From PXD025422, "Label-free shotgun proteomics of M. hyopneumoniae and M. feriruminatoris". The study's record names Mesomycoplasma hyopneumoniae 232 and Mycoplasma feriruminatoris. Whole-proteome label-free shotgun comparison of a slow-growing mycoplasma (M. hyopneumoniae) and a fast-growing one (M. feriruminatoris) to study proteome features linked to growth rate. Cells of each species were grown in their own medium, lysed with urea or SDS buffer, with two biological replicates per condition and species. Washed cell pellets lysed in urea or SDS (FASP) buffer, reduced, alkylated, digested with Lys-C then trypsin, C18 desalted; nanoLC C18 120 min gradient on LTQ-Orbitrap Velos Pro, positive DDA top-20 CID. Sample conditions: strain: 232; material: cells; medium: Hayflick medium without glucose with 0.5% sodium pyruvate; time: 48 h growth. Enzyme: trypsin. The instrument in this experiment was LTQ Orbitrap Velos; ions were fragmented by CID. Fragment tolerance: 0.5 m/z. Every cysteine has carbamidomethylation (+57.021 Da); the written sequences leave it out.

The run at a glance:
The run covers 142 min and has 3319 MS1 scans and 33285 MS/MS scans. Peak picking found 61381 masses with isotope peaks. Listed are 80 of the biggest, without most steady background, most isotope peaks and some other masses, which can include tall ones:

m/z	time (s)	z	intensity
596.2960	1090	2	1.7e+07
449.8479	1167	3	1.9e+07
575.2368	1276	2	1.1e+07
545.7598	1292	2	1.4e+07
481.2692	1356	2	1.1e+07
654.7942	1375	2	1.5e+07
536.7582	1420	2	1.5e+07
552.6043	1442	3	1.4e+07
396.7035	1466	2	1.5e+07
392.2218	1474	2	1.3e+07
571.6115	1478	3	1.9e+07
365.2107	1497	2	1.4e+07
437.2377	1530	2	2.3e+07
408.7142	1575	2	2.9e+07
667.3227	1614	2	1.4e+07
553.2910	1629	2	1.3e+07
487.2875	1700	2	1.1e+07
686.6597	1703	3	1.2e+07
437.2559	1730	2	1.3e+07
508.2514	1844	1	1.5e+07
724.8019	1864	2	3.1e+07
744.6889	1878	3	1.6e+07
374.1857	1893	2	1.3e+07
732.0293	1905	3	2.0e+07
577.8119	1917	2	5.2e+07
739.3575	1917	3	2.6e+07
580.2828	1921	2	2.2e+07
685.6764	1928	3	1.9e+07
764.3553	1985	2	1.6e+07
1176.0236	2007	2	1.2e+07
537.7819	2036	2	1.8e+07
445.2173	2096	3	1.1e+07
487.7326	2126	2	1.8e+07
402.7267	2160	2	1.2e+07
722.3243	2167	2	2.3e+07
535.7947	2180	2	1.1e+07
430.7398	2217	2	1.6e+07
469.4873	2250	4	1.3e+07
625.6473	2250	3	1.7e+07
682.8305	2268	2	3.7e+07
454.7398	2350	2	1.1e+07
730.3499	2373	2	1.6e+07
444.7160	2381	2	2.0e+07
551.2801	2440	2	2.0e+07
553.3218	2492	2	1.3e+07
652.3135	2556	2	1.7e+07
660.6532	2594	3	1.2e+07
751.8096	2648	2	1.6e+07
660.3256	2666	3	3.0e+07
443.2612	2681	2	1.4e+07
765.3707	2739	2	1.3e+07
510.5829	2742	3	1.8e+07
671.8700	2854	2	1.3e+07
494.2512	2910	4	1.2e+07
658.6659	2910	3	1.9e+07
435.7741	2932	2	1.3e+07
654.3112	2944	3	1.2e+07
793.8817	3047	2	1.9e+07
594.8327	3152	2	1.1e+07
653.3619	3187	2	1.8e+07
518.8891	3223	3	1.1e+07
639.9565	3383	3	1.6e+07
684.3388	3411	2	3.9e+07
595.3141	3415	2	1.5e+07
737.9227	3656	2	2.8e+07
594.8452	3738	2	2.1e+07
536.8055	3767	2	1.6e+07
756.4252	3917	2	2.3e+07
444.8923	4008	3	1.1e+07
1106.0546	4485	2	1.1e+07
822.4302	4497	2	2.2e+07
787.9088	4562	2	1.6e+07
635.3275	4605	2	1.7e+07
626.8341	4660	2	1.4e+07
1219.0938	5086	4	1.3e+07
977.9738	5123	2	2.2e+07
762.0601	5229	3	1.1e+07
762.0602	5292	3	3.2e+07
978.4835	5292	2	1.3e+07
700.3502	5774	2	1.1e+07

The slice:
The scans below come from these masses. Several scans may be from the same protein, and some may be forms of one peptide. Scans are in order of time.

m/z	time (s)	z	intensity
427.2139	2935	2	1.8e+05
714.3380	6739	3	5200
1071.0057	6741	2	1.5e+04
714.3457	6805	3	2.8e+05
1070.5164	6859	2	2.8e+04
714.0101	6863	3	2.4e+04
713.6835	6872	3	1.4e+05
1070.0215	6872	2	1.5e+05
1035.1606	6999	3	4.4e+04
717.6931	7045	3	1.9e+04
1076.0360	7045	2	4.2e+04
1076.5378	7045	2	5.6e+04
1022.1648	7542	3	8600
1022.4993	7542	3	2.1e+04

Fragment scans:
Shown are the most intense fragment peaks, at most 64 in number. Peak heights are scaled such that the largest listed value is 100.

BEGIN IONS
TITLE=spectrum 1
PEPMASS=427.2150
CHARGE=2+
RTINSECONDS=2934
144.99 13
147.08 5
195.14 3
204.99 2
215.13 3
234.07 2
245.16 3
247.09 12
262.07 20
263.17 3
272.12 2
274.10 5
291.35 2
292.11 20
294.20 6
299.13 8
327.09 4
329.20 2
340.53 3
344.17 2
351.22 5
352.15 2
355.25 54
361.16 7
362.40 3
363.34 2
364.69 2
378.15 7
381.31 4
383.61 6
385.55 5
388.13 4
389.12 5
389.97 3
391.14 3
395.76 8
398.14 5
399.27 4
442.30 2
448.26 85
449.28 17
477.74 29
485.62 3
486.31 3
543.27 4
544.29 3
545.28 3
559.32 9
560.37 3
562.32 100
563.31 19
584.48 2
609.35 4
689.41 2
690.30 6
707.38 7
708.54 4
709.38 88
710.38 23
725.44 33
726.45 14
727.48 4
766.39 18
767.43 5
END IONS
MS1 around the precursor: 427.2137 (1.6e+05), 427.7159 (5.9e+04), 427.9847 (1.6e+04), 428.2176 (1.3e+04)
Marked peaks:
y1 +K 147.08
y2 +F 294.20
y3 +G 351.22
y4 +P 448.26
y5 +N 562.32
y6 +F 709.38
y6++ 355.25
y7 +G 766.39
b2 +SG 144.99
b3 +F 292.11
b7 707.38
y5-NH3 545.28
b3-H2O 274.10
b4-H2O 388.13
b4-NH3 389.12
b6-NH3 543.27
b7-H2O 689.41
b7-NH3 690.30
y4 13C 449.28
y5 13C 563.31
b7 13C 708.54
y6 13C 710.38
y7 13C 767.43
Peptide matches:
1. SGFNPGFK (almost certain, 99%)
Source protein: Enolase (eno, Q601S2, Mesomycoplasma hyopneumoniae)

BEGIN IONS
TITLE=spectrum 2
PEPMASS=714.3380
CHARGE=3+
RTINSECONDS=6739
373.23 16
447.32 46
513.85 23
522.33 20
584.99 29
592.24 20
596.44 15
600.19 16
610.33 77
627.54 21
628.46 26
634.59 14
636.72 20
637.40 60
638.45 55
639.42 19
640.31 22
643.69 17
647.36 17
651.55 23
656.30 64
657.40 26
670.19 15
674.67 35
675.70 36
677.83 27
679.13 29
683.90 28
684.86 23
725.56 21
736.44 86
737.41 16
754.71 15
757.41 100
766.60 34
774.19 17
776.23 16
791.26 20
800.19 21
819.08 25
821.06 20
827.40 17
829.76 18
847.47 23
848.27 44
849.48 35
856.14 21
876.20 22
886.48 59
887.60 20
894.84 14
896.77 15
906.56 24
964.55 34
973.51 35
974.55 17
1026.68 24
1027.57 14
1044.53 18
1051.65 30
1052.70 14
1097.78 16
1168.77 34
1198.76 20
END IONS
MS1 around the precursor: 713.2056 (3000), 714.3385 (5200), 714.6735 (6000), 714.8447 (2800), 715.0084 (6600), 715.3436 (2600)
Marked peaks:
y4 447.32
y5 +Y 610.33
y6 +F 757.41
y7 +E 886.48
y8 +S 973.51
y9 +A 1044.53
y12++ +DAA 651.55
y15++ +IAI 800.19
b4 373.23
b7 +VAI 656.30
b11 1026.68
b11++ 513.85
b13 +AA 1168.77
b16++ +SEF 766.60
b17++ +Y 848.27
b15-H2O++ 683.90
b13++ or y11-H2O++ 584.99
b7 13C 657.40
y7 13C 887.60
y8 13C 974.55
b11 13C 1027.57
Peptide matches:
1. GEN(deam)AVAIAIDAAASEFYN(deam)GQK (highly likely, 85%)
2. GEN(deam)AVAIAIDAAASEFYNGQ(deam)K (less likely, 5%)
Too few site-determining ions to place the modification firmly.
Source protein: Enolase (eno, Q601S2, Mesomycoplasma hyopneumoniae)

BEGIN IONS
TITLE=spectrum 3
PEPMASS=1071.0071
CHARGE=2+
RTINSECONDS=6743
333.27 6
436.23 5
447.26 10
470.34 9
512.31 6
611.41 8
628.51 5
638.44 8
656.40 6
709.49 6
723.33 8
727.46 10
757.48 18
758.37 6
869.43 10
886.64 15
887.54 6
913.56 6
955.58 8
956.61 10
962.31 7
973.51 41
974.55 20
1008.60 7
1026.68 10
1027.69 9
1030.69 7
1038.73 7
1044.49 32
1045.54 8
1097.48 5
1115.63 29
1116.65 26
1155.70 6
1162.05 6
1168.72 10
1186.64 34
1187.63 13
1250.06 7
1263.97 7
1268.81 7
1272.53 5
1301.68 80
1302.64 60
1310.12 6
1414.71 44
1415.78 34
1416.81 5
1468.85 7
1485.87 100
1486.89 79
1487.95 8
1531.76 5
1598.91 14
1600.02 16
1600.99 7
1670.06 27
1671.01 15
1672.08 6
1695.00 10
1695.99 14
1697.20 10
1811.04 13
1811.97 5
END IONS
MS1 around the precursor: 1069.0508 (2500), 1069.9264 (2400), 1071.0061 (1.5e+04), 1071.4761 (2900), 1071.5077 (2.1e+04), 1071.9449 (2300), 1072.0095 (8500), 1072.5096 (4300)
The same neutral mass as scan 2, in a different charge state and at about the same time. Recurring here: scan 2's b7, b11, b13, y4, y6, y7, y8 and y9.
Marked peaks:
y4 447.26
y6 +FY 757.48
y7 +E 886.64
y8 +S 973.51
y9 +A 1044.49
y10 +A 1115.63
y11 +A 1186.64
y12 +D 1301.68
y13 +I 1414.71
y14 +A 1485.87
y15 +I 1598.91
y16 +A 1670.06
b7 656.40
b8 +A 727.46
b10 +ID 955.58
b11 +A 1026.68
b13 +AA 1168.72
b16 +SEF 1531.76
b17 +Y 1695.00
y7-NH3 869.43
y8-NH3 956.61
y14-NH3 1468.85
b7-H2O 638.44
b8-H2O 709.49
b11-H2O 1008.60
a7 628.51
y6 13C 758.37
y7 13C 887.54
y8 13C 974.55
y9 13C 1045.54
y10 13C 1116.65
y11 13C 1187.63
y12 13C 1302.64
y13 13C 1415.78
y14 13C 1486.89
y15 13C 1600.02
y16 13C 1671.01
Peptide matches:
1. GEN(deam)AVAIAIDAAASEFYN(deam)GQK (more likely than not, 80%)
2. GEN(deam)AVAIAIDAAASEFYNGQ(deam)K (less likely, 10%)
Too few site-determining ions to place the modification firmly.
Source protein: Enolase (eno, Q601S2, Mesomycoplasma hyopneumoniae)

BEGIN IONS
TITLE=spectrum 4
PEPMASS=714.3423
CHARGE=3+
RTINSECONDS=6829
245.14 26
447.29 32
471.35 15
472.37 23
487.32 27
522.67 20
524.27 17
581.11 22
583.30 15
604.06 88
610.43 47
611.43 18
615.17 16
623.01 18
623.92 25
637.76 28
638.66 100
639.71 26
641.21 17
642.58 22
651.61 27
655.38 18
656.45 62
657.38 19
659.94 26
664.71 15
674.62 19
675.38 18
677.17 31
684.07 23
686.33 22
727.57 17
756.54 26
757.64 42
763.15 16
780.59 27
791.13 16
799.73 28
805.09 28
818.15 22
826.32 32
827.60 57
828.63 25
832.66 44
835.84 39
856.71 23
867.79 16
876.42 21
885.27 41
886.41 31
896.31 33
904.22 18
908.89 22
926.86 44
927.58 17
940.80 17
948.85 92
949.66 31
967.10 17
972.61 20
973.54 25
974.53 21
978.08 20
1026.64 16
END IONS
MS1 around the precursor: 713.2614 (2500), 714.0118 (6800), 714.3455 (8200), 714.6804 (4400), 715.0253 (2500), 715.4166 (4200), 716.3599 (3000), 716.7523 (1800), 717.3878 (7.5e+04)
Same precursor as scan 2. The peaks in common include that scan's b7, b11, y4, y5, y8 and y12++.
Marked peaks:
y4 447.29
y5 +Y 610.43
y8 +SEF 973.54
y8++ 487.32
y12++ 651.61
y16++ 835.84
y17++ +V 885.27
y19++ +N(deam)A 978.08
b5 472.37
b7 +AI 656.45
b8 +A 727.57
b11 +IDA 1026.64
b15-H2O++ 684.07
b16-H2O++ or y6 757.64
y5 13C 611.43
b7 13C 657.38
Peptide matches:
1. GEN(deam)AVAIAIDAAASEFYN(deam)GQK (about even, 55%)
2. GENAVAIAIDAAASEFYN(deam)GQK picked at isotope +1 (less likely, 10%)
Deamidation and a 13C precursor both add about 1 Da.
Source protein: Enolase (eno, Q601S2, Mesomycoplasma hyopneumoniae), if the peptide is right

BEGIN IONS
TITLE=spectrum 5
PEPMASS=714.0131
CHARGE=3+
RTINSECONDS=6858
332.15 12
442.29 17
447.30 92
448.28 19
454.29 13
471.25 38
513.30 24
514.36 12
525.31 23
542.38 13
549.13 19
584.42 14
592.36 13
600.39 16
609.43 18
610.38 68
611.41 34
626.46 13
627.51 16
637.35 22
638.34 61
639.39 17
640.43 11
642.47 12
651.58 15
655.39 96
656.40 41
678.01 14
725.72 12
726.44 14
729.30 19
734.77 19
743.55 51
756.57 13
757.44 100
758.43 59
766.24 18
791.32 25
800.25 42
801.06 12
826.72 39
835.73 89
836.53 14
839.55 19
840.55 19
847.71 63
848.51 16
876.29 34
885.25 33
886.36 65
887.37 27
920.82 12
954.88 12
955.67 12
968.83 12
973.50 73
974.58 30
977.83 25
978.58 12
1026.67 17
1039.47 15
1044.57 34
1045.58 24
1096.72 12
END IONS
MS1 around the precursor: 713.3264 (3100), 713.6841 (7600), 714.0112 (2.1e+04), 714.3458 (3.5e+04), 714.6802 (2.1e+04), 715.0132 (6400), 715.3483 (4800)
Against scan 2, the neutral mass is about 0.97 Da lighter. Shared peaks include that scan's y4, y5, y6, y7, y8, y9, y12++ and y15++.
Marked peaks:
y3 +GQK 332.15
y4 +N(deam) 447.30
y5 +Y 610.38
y6 +F 757.44
y7 +E 886.36
y8 +S 973.50
y9 +A 1044.57
y12++ +DAA 651.58
y14++ +AI 743.55
y15++ +I 800.25
y16++ +A 835.73
y17++ +V 885.25
y18++ +A 920.82
y19++ +N 977.83
b5 471.25
b6 +A 542.38
b7 +I 655.39
b8 +A 726.44
b9 +I 839.55
b11++ +DA 513.30
b12 +A 1096.72
b13++ +A 584.42
b16++ +SEF 766.24
b17++ +Y 847.71
y5-H2O 592.36
b5-NH3 454.29
b6-NH3 525.31
b7-NH3 638.34
y4 13C 448.28
y5 13C 611.41
b7-NH3 13C 639.39
b7 13C 656.40
y6 13C 758.43
y7 13C 887.37
y8 13C 974.58
y9 13C 1045.58
Peptide matches:
1. GENAVAIAIDAAASEFYN(deam)GQK (highly likely, 95%)
Source protein: Enolase (eno, Q601S2, Mesomycoplasma hyopneumoniae)

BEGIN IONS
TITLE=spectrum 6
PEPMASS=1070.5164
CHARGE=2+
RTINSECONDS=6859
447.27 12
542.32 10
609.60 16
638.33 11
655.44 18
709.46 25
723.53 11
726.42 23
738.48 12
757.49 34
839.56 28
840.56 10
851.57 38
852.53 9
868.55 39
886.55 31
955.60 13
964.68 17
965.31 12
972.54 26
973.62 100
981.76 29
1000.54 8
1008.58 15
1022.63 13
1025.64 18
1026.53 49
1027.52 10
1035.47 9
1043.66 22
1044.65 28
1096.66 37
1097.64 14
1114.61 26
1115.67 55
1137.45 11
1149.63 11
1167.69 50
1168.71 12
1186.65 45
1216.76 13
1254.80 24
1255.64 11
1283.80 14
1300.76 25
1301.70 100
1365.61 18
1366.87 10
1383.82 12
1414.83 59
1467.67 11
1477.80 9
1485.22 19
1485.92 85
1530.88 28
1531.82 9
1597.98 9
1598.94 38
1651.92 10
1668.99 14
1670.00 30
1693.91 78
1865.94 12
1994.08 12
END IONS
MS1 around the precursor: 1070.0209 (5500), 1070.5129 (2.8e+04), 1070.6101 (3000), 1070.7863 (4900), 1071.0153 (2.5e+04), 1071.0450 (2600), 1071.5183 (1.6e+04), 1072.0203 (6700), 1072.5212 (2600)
Same neutral mass as scan 5, at another charge and at about the same time. The peaks in common include scan 5's b8, b9, b12, y4, y6, y7, y8 and y9.
Marked peaks:
y4 447.27
y6 +FY 757.49
y7 +E 886.55
y8 +S 973.62
y9 +A 1044.65
y10 +A 1115.67
y11 +A 1186.65
y12 +D 1301.70
y13 +I 1414.83
y14 +A 1485.92
y15 +I 1598.94
y16 +A 1670.00
b6 542.32
b7 +I 655.44
b8 +A 726.42
b9 +I 839.56
b11 +DA 1025.64
b12 +A 1096.66
b13 +A 1167.69
b14 +S 1254.80
b15 +E 1383.82
b16 +F 1530.88
b17 +Y 1693.91
b19 +N(deam)G 1865.94
b20 +Q 1994.08
y7-H2O 868.55
y8-H2O 955.60
y12-H2O 1283.80
y16-H2O 1651.92
b7-NH3 638.33
b8-NH3 709.46
b11-NH3 1008.58
b15-NH3 1366.87
b9 13C 840.56
b14 13C 1255.64
b16 13C 1531.82
Peptide matches:
1. GENAVAIAIDAAASEFYN(deam)GQK (highly likely, 85%)
2. GENAVAIAIDAAASEFYNGQ(deam)K (less likely, 10%)
Too few site-determining ions to place the modification firmly.
Source protein: Enolase (eno, Q601S2, Mesomycoplasma hyopneumoniae)

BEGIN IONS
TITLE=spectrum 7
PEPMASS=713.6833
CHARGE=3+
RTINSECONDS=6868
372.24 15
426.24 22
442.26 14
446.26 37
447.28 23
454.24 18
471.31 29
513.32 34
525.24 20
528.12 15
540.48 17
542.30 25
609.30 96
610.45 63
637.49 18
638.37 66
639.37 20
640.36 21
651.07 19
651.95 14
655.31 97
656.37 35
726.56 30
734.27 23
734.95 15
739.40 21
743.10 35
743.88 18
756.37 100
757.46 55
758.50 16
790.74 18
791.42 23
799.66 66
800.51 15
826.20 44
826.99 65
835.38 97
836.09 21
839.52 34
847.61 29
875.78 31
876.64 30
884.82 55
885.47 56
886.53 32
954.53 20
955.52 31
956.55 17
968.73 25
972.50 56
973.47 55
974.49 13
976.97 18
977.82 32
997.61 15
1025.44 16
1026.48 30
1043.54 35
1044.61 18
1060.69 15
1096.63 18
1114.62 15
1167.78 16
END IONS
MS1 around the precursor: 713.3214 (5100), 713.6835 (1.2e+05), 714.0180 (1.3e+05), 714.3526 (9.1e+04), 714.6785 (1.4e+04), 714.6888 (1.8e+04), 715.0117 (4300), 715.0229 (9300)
Compared with scan 5, this peptide measures about 0.99 Da lighter. Recurring here: that scan's b8, b9, b11++, b12, b17++, y14++, y16++ and y17++.
Marked peaks:
y4 446.26
y5 +Y 609.30
y6 +F 756.37
y7 +E 885.47
y8 +S 972.50
y9 +A 1043.54
y10 +A 1114.62
y12++ +DA 651.07
y14++ +AI 743.10
y15++ +I 799.66
y16++ +A 835.38
y17++ +V 884.82
y19++ +NA 976.97
b4 372.24
b5 +V 471.31
b6 +A 542.30
b7 +I 655.31
b8 +A 726.56
b9 +I 839.52
b10 +D 954.53
b11++ +A 513.32
b12 +A 1096.63
b13 +A 1167.78
b17++ 847.61
y6-NH3 739.40
b5-NH3 454.24
b6-NH3 525.24
b7-NH3 638.37
b11 or y9-H2O 1025.44
b7-NH3 13C 639.37
b7 13C 656.37
y6 13C 757.46
y7 13C 886.53
y9 13C 1044.61
Peptide matches:
1. GENAVAIAIDAAASEFYNGQK (almost certain, 99%)
Source protein: Enolase (eno, Q601S2, Mesomycoplasma hyopneumoniae)

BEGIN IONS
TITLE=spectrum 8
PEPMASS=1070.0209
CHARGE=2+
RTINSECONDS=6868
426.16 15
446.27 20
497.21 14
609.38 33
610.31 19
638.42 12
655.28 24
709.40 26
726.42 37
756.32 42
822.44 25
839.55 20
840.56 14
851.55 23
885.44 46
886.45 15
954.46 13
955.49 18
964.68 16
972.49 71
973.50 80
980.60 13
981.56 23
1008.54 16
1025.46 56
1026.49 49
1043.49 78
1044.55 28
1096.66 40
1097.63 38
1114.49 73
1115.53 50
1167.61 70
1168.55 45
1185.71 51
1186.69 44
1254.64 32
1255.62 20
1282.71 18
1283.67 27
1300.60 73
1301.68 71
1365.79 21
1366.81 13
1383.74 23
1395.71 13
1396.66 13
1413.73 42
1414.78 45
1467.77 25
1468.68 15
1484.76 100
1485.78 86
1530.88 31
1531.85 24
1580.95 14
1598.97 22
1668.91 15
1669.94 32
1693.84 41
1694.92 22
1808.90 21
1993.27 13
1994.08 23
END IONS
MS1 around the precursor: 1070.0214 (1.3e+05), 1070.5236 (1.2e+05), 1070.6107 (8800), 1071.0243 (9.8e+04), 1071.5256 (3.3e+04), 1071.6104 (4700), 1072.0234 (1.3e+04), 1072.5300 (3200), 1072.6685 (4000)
Same neutral mass as scan 7, in a different charge state and at about the same time. Recurring here: that scan's b13, y4, y5, y6, y7, y8, y9 and y10.
Marked peaks:
y4 446.27
y5 +Y 609.38
y6 +F 756.32
y7 +E 885.44
y8 +S 972.49
y9 +A 1043.49
y10 +A 1114.49
y11 +A 1185.71
y12 +D 1300.60
y13 +I 1413.73
y14 +A 1484.76
y16 +AI 1668.91
b7 655.28
b8 +A 726.42
b9 +I 839.55
b12 +DAA 1096.66
b13 +A 1167.61
b14 +S 1254.64
b15 +E 1383.74
b16 +F 1530.88
b17 +Y 1693.84
y8-NH3 955.49
y12-NH3 1283.67
y13-H2O 1395.71
y13-NH3 1396.66
y14-NH3 1467.77
b7-NH3 638.42
b8-NH3 709.40
b9-NH3 822.44
b11-NH3 1008.54
b15-H2O 1365.79
b10 or y8-H2O 954.46
b11 or y9-H2O 1025.46
b9 13C 840.56
y7 13C 886.45
y9 13C 1044.55
y10 13C 1115.53
b13 13C 1168.55
y11 13C 1186.69
b14 13C 1255.62
y12 13C 1301.68
b15-H2O 13C 1366.81
y13 13C 1414.78
y14-NH3 13C 1468.68
y14 13C 1485.78
b16 13C 1531.85
b17 13C 1694.92
Peptide matches:
1. GENAVAIAIDAAASEFYNGQK (almost certain, 99%)
Source protein: Enolase (eno, Q601S2, Mesomycoplasma hyopneumoniae)

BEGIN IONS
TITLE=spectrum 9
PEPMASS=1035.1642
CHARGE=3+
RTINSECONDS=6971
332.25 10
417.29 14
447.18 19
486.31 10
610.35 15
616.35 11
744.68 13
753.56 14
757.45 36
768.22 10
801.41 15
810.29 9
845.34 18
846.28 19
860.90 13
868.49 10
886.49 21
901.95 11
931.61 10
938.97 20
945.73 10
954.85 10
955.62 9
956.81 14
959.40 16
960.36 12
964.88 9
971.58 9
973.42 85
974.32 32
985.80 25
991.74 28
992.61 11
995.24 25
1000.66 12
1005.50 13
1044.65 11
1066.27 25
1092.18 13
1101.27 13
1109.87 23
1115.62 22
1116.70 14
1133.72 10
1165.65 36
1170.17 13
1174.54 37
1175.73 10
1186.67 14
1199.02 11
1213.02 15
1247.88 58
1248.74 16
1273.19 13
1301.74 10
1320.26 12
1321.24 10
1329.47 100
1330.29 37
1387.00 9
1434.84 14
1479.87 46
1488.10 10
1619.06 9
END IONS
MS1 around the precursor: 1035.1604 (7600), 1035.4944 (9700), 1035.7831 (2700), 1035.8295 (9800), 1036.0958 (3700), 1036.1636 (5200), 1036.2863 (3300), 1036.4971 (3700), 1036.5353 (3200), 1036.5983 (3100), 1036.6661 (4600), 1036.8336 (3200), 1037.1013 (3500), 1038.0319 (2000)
Relative to scan 2, the neutral mass is about 962.48 Da heavier. Recurring here: that scan's y4, y5, y6, y7, y8 and y9. Moved by the same mass, divided by the ion's charge: that scan's b11++ to 995.24 (b20++ here), b16++ to 1247.88 (b25++ here), b17++ to 1329.47 (b26++ here).
Marked peaks:
y3 +GQK 332.25
y4 +N(deam) 447.18
y5 +Y 610.35
y6 +F 757.45
y7 +E 886.49
y8 +S 973.42
y9 +A 1044.65
y10 +A 1115.62
y11 +A 1186.67
y12 +D 1301.74
y29++ 1488.10
b14 1434.84
b15++ +A 753.56
b16++ +I 810.29
b17++ +A 845.34
b18++ +I 901.95
b19++ +D 959.40
b20++ +A 995.24
b22++ +AA 1066.27
b23++ +S 1109.87
b24++ +E 1174.54
b25++ +F 1247.88
b26++ +Y 1329.47
b27++ +N(deam) 1387.00
y7-H2O 868.49
b26-H2O++ 1320.26
y8 13C 974.32
y10 13C 1116.70
Peptide matches:
1. ESGFNPGFKGENAVAIAIDAAASEFYN(deam)GQK (highly likely, 95%)
Source protein: Enolase (eno, Q601S2, Mesomycoplasma hyopneumoniae)

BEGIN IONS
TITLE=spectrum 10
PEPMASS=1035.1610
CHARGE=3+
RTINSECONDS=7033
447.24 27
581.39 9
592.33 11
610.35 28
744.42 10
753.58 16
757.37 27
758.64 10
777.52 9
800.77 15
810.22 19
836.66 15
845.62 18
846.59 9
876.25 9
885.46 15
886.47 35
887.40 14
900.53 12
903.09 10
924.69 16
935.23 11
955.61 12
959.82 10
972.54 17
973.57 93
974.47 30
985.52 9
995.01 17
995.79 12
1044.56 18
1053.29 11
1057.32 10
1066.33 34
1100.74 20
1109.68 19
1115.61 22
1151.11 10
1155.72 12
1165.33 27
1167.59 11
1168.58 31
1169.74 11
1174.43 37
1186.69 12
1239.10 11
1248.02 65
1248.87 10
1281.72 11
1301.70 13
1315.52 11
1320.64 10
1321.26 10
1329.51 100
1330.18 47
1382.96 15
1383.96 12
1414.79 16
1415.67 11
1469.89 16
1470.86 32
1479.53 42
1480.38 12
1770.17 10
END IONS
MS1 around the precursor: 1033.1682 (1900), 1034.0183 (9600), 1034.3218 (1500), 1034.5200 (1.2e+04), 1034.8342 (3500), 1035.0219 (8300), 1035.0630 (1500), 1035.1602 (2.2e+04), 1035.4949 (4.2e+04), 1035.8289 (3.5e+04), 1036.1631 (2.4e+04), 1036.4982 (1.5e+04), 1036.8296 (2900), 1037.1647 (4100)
The same precursor as scan 9. Shared peaks include scan 9's y5, y6, y7, y8, y9, y10, y11 and y12.
Marked peaks:
y4 447.24
y5 +Y 610.35
y6 +F 757.37
y7 +E 886.47
y8 +S 973.57
y9 +A 1044.56
y10 +A 1115.61
y11 +A 1186.69
y12 +D 1301.70
y13 +I 1414.79
b15++ 753.58
b16++ +I 810.22
b17++ +A 845.62
b19++ +ID 959.82
b20++ +A 995.01
b22++ +AA 1066.33
b23++ +S 1109.68
b24++ +E 1174.43
b25++ +F 1248.02
b26++ +Y 1329.51
b29++ +N(deam)GQ 1479.53
y5-H2O 592.33
y11-H2O 1168.58
b15-H2O++ 744.42
b17-H2O++ 836.66
b22-H2O++ 1057.32
b23-H2O++ 1100.74
b24-H2O++ 1165.33
y7 13C 887.40
y8 13C 974.47
y11-H2O 13C 1169.74
y13 13C 1415.67
Peptide matches:
1. ESGFNPGFKGENAVAIAIDAAASEFYN(deam)GQK (highly likely, 85%)
2. ESGFNPGFKGENAVAIAIDAAASEFYNGQ(deam)K (less likely, 10%)
Too few site-determining ions to place the modification firmly.
Source protein: Enolase (eno, Q601S2, Mesomycoplasma hyopneumoniae)

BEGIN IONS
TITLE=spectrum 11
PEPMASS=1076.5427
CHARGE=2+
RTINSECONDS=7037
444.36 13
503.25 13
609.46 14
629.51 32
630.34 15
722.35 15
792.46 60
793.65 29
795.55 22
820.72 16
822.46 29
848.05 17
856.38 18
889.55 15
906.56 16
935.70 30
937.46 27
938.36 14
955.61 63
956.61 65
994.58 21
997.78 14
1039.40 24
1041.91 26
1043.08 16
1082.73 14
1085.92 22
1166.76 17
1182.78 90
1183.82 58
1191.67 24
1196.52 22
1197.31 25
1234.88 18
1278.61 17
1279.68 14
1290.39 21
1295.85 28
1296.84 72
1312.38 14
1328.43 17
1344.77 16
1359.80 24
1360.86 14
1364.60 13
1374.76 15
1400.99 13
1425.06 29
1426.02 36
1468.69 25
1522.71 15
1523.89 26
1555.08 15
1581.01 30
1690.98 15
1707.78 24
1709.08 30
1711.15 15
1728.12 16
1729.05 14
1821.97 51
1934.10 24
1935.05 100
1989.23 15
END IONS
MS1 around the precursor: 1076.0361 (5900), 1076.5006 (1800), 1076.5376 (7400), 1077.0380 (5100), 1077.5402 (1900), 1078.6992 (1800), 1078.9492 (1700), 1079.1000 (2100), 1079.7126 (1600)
Marked peaks:
y4 444.36
y6 +GQ 629.51
y7 +Y 792.46
y8 +Y 955.61
y10 +LN 1182.78
y11 +L 1295.85
y15 1728.12
b7 856.38
b9 +LL 1082.73
b10 +N 1196.52
b11 +Y 1359.80
b12 +Y 1522.71
b14 +GQ 1707.78
b16 +LL 1934.10
y6 13C 630.34
y7 13C 793.65
y10 13C 1183.82
b11 13C 1360.86
y15 13C 1729.05
Peptide matches:
1. FEFSSEELLNYYGQLLAK picked at isotope +1 (more likely than not, 80%)
2. FEFSSEELLN(deam)YYGQLLAK (less likely, 15%)
Deamidation and a 13C precursor both add about 1 Da.
Source protein: Enolase (eno, Q601S2, Mesomycoplasma hyopneumoniae)

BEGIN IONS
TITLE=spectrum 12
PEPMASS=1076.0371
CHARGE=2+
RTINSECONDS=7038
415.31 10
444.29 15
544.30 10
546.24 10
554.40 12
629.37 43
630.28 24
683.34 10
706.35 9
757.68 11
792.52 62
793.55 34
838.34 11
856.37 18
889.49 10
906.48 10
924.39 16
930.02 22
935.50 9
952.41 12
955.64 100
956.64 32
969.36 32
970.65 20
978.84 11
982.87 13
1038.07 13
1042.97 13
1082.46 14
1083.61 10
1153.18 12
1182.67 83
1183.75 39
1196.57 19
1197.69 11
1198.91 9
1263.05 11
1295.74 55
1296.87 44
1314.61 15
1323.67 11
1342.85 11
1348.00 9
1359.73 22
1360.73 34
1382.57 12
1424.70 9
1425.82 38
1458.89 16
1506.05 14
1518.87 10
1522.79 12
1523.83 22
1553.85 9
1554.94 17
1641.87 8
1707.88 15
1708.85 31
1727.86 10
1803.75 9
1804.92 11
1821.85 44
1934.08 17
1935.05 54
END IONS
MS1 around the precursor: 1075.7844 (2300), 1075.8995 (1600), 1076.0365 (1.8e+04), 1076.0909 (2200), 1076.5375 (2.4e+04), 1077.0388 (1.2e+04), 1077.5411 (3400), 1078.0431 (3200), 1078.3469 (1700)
Marked peaks:
y4 444.29
y6 +GQ 629.37
y7 +Y 792.52
y8 +Y 955.64
y10 +LN 1182.67
y11 +L 1295.74
y12 +E 1424.70
y13 +E 1553.85
y15 +SS 1727.86
b7 856.37
b8 +L 969.36
b9 +L 1082.46
b10 +N 1196.57
b11 +Y 1359.73
b12 +Y 1522.79
b14 +GQ 1707.88
b16 +LL 1934.08
y5-H2O 554.40
b7-H2O 838.34
b8-NH3 952.41
b15-NH3 1803.75
y7 13C 793.55
y8 13C 956.64
b9 13C 1083.61
y10 13C 1183.75
b10 13C 1197.69
y11 13C 1296.87
b15-NH3 13C 1804.92
Peptide matches:
1. FEFSSEELLNYYGQLLAK (almost certain, 99%)
Source protein: Enolase (eno, Q601S2, Mesomycoplasma hyopneumoniae)

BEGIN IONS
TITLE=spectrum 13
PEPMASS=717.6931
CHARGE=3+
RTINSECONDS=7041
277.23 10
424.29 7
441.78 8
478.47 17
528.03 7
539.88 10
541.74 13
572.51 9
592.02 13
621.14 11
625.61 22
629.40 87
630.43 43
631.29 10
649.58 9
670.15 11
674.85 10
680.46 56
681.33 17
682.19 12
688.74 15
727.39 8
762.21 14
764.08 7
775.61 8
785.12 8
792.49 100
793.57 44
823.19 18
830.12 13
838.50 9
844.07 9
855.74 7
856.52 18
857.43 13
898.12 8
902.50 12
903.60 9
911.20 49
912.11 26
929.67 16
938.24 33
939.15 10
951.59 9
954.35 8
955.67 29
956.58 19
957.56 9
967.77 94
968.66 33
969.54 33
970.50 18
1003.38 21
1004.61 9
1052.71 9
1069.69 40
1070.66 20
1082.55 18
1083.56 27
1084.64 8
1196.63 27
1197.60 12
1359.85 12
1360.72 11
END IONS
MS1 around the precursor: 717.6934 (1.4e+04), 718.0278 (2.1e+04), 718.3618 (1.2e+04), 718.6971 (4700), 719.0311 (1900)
Same neutral mass as scan 12, in a different charge state and at about the same time. Shared peaks include scan 12's b7, b8, b9, b10, y6, y7 and y8.
Marked peaks:
y5 572.51
y6 +G 629.40
y7 +Y 792.49
y8 +Y 955.67
y8++ 478.47
y9 +N 1069.69
y10++ +L 592.02
y16++ 938.24
b2 +FE 277.23
b3 +F 424.29
b6 +SSE 727.39
b7 +E 856.52
b8 +L 969.54
b9 +L 1082.55
b10 +N 1196.63
b11++ +Y 680.46
b12++ +Y 762.21
b15++ +GQL 911.20
b16++ +L 967.77
b17++ +A 1003.38
y15-H2O++ 855.74
b7-H2O 838.50
b8-H2O 951.59
y6 13C 630.43
y7 13C 793.57
y8 13C 956.58
b8 13C 970.50
y9 13C 1070.66
b10 13C 1197.60
Peptide matches:
1. FEFSSEELLNYYGQLLAK (almost certain, 99%)
Source protein: Enolase (eno, Q601S2, Mesomycoplasma hyopneumoniae)

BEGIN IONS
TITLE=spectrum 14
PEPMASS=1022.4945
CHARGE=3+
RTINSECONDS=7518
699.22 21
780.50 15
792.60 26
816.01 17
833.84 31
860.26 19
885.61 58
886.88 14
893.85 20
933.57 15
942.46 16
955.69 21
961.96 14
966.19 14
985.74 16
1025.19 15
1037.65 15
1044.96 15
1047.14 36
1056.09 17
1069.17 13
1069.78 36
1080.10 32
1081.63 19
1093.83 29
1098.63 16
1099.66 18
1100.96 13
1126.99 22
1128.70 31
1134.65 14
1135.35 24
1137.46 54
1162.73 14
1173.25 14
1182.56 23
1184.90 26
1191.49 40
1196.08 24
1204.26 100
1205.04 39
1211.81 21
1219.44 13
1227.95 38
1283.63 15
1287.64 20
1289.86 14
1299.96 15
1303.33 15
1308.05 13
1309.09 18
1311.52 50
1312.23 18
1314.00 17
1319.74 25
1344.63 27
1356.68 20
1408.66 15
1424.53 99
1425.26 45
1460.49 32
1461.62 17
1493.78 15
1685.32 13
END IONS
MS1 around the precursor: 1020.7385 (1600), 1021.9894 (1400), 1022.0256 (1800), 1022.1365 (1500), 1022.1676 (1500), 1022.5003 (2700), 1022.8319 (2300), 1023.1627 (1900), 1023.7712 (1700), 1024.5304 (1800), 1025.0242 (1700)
Relative to scan 12, the neutral mass is about 914.40 Da heavier. Recurring here: scan 12's y7, y8 and y10.
Marked peaks:
y7 792.60
y8 +Y 955.69
y9 +N 1069.78
y10 +L 1182.56
b10 1191.49
b15++ 885.61
b16++ +L 942.46
b18++ +LN 1056.09
b19++ +Y 1137.46
b20++ +Y 1219.44
b22++ +GQ 1311.52
b25++ +LLA 1460.49
b12-NH3 1408.66
b16-H2O++ 933.57
b18-H2O++ 1047.14
b19-H2O++ 1128.70
b24++ or y12 1424.53
Peptide matches:
1. N(deam)QADLDEKFEFSSEELLNYYGQLLAK (about even, 50%)
2. NQ(deam)ADLDEKFEFSSEELLNYYGQLLAK (less likely, 20%)
Too few site-determining ions to place the modification firmly.
Source protein: Enolase (eno, Q601S2, Mesomycoplasma hyopneumoniae), if the peptide is right

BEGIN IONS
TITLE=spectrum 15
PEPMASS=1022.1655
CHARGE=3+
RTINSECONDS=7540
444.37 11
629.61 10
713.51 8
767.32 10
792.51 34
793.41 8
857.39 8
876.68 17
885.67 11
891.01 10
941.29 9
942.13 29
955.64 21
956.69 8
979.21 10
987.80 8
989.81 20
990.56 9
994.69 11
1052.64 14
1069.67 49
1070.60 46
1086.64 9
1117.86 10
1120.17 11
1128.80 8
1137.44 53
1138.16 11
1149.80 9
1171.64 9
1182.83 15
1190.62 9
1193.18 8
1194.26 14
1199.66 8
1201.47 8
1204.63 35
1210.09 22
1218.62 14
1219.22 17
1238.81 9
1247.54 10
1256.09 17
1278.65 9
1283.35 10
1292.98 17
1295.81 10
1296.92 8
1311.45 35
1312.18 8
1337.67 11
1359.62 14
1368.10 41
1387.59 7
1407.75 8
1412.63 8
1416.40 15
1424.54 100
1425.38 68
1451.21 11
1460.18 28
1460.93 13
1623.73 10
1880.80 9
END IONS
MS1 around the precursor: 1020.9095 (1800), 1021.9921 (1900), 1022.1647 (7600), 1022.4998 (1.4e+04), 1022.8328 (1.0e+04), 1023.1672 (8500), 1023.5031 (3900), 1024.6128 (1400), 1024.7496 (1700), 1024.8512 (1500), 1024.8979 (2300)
Relative to scan 12, the neutral mass is about 913.42 Da heavier. Recurring here: that scan's y4, y6, y7, y8, y10 and y11.
Marked peaks:
y4 444.37
y6 +GQ 629.61
y7 +Y 792.51
y8 +Y 955.64
y9 +N 1069.67
y10 +L 1182.83
y11 +L 1295.81
y20++ 1204.63
b10 1190.62
b11 +F 1337.67
b15++ 885.67
b16++ +L 942.13
b19++ +LNY 1137.44
b20++ +Y 1218.62
b21++ +G 1247.54
b22++ +Q 1311.45
b23++ +L 1368.10
b25++ +LA 1460.18
y9-NH3 1052.64
b15-H2O++ 876.68
b17-H2O++ 989.81
b12-NH3 or y12-NH3 1407.75
y7 13C 793.41
y8 13C 956.69
y11 13C 1296.92
Peptide matches:
1. NQADLDEKFEFSSEELLNYYGQLLAK (almost certain, 99%)
Source protein: Enolase (eno, Q601S2, Mesomycoplasma hyopneumoniae)

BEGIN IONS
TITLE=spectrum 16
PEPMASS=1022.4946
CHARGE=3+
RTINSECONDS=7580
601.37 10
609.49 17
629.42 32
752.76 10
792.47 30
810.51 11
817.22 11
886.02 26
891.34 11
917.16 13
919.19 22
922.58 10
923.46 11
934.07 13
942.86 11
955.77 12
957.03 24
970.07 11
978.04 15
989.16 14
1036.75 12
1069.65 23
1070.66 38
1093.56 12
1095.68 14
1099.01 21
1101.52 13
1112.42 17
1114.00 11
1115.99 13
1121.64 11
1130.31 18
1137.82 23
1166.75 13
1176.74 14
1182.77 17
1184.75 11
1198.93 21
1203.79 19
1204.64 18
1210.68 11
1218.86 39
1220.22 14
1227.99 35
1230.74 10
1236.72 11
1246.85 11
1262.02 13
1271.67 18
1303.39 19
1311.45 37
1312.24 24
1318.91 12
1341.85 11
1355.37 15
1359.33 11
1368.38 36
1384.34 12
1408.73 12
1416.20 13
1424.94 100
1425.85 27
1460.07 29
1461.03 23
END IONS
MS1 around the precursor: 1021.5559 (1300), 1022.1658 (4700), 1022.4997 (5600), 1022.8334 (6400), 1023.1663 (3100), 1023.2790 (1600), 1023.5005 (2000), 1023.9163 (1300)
Compared with scan 15, this peptide measures about 0.99 Da heavier. Shared peaks include scan 15's b20++, b22++, b23++, y6, y7, y8, y9 and y10.
Marked peaks:
y6 629.42
y7 +Y 792.47
y8 +Y 955.77
y9 +N 1069.65
y10 +L 1182.77
y22++ 1318.91
b15++ 886.02
b16++ +L 942.86
b19++ +LNY 1137.82
b20++ +Y 1218.86
b22++ +GQ 1311.45
b23++ +L 1368.38
b12-NH3 1408.73
y12 or b24++ 1424.94
Peptide matches:
1. N(deam)QADLDEKFEFSSEELLNYYGQLLAK (more likely than not, 65%)
2. NQ(deam)ADLDEKFEFSSEELLNYYGQLLAK (less likely, 30%)
Too few site-determining ions to place the modification firmly.
Source protein: Enolase (eno, Q601S2, Mesomycoplasma hyopneumoniae)

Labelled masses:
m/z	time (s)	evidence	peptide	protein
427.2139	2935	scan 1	SGFNPGFK	eno
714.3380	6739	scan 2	GEN(deam)AVAIAIDAAASEFYN(deam)GQK (site uncertain)	eno
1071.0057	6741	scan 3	GEN(deam)AVAIAIDAAASEFYN(deam)GQK (site uncertain)	eno
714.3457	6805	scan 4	GEN(deam)AVAIAIDAAASEFYN(deam)GQK (uncertain)	eno, if the peptide is right
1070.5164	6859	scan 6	GENAVAIAIDAAASEFYN(deam)GQK (site uncertain)	eno
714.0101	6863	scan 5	GENAVAIAIDAAASEFYN(deam)GQK	eno
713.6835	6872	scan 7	GENAVAIAIDAAASEFYNGQK	eno
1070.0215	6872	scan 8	GENAVAIAIDAAASEFYNGQK	eno
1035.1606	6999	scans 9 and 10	ESGFNPGFKGENAVAIAIDAAASEFYN(deam)GQK	eno
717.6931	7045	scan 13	FEFSSEELLNYYGQLLAK	eno
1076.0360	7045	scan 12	FEFSSEELLNYYGQLLAK	eno
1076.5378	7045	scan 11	FEFSSEELLNYYGQLLAK picked at isotope +1 (uncertain)	eno
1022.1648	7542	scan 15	NQADLDEKFEFSSEELLNYYGQLLAK	eno
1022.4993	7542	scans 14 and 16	N(deam)QADLDEKFEFSSEELLNYYGQLLAK (site uncertain)	eno

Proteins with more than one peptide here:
- Scans 1, 2, 3, 5, 6, 7, 8, 9, 10, 11, 12, 13, 15 and 16: 5 peptides of Enolase (eno, Q601S2, Mesomycoplasma hyopneumoniae). These scans cover residues 232-261 and 275-300 of its 452 residues. Scans 4 and 14 may belong here too.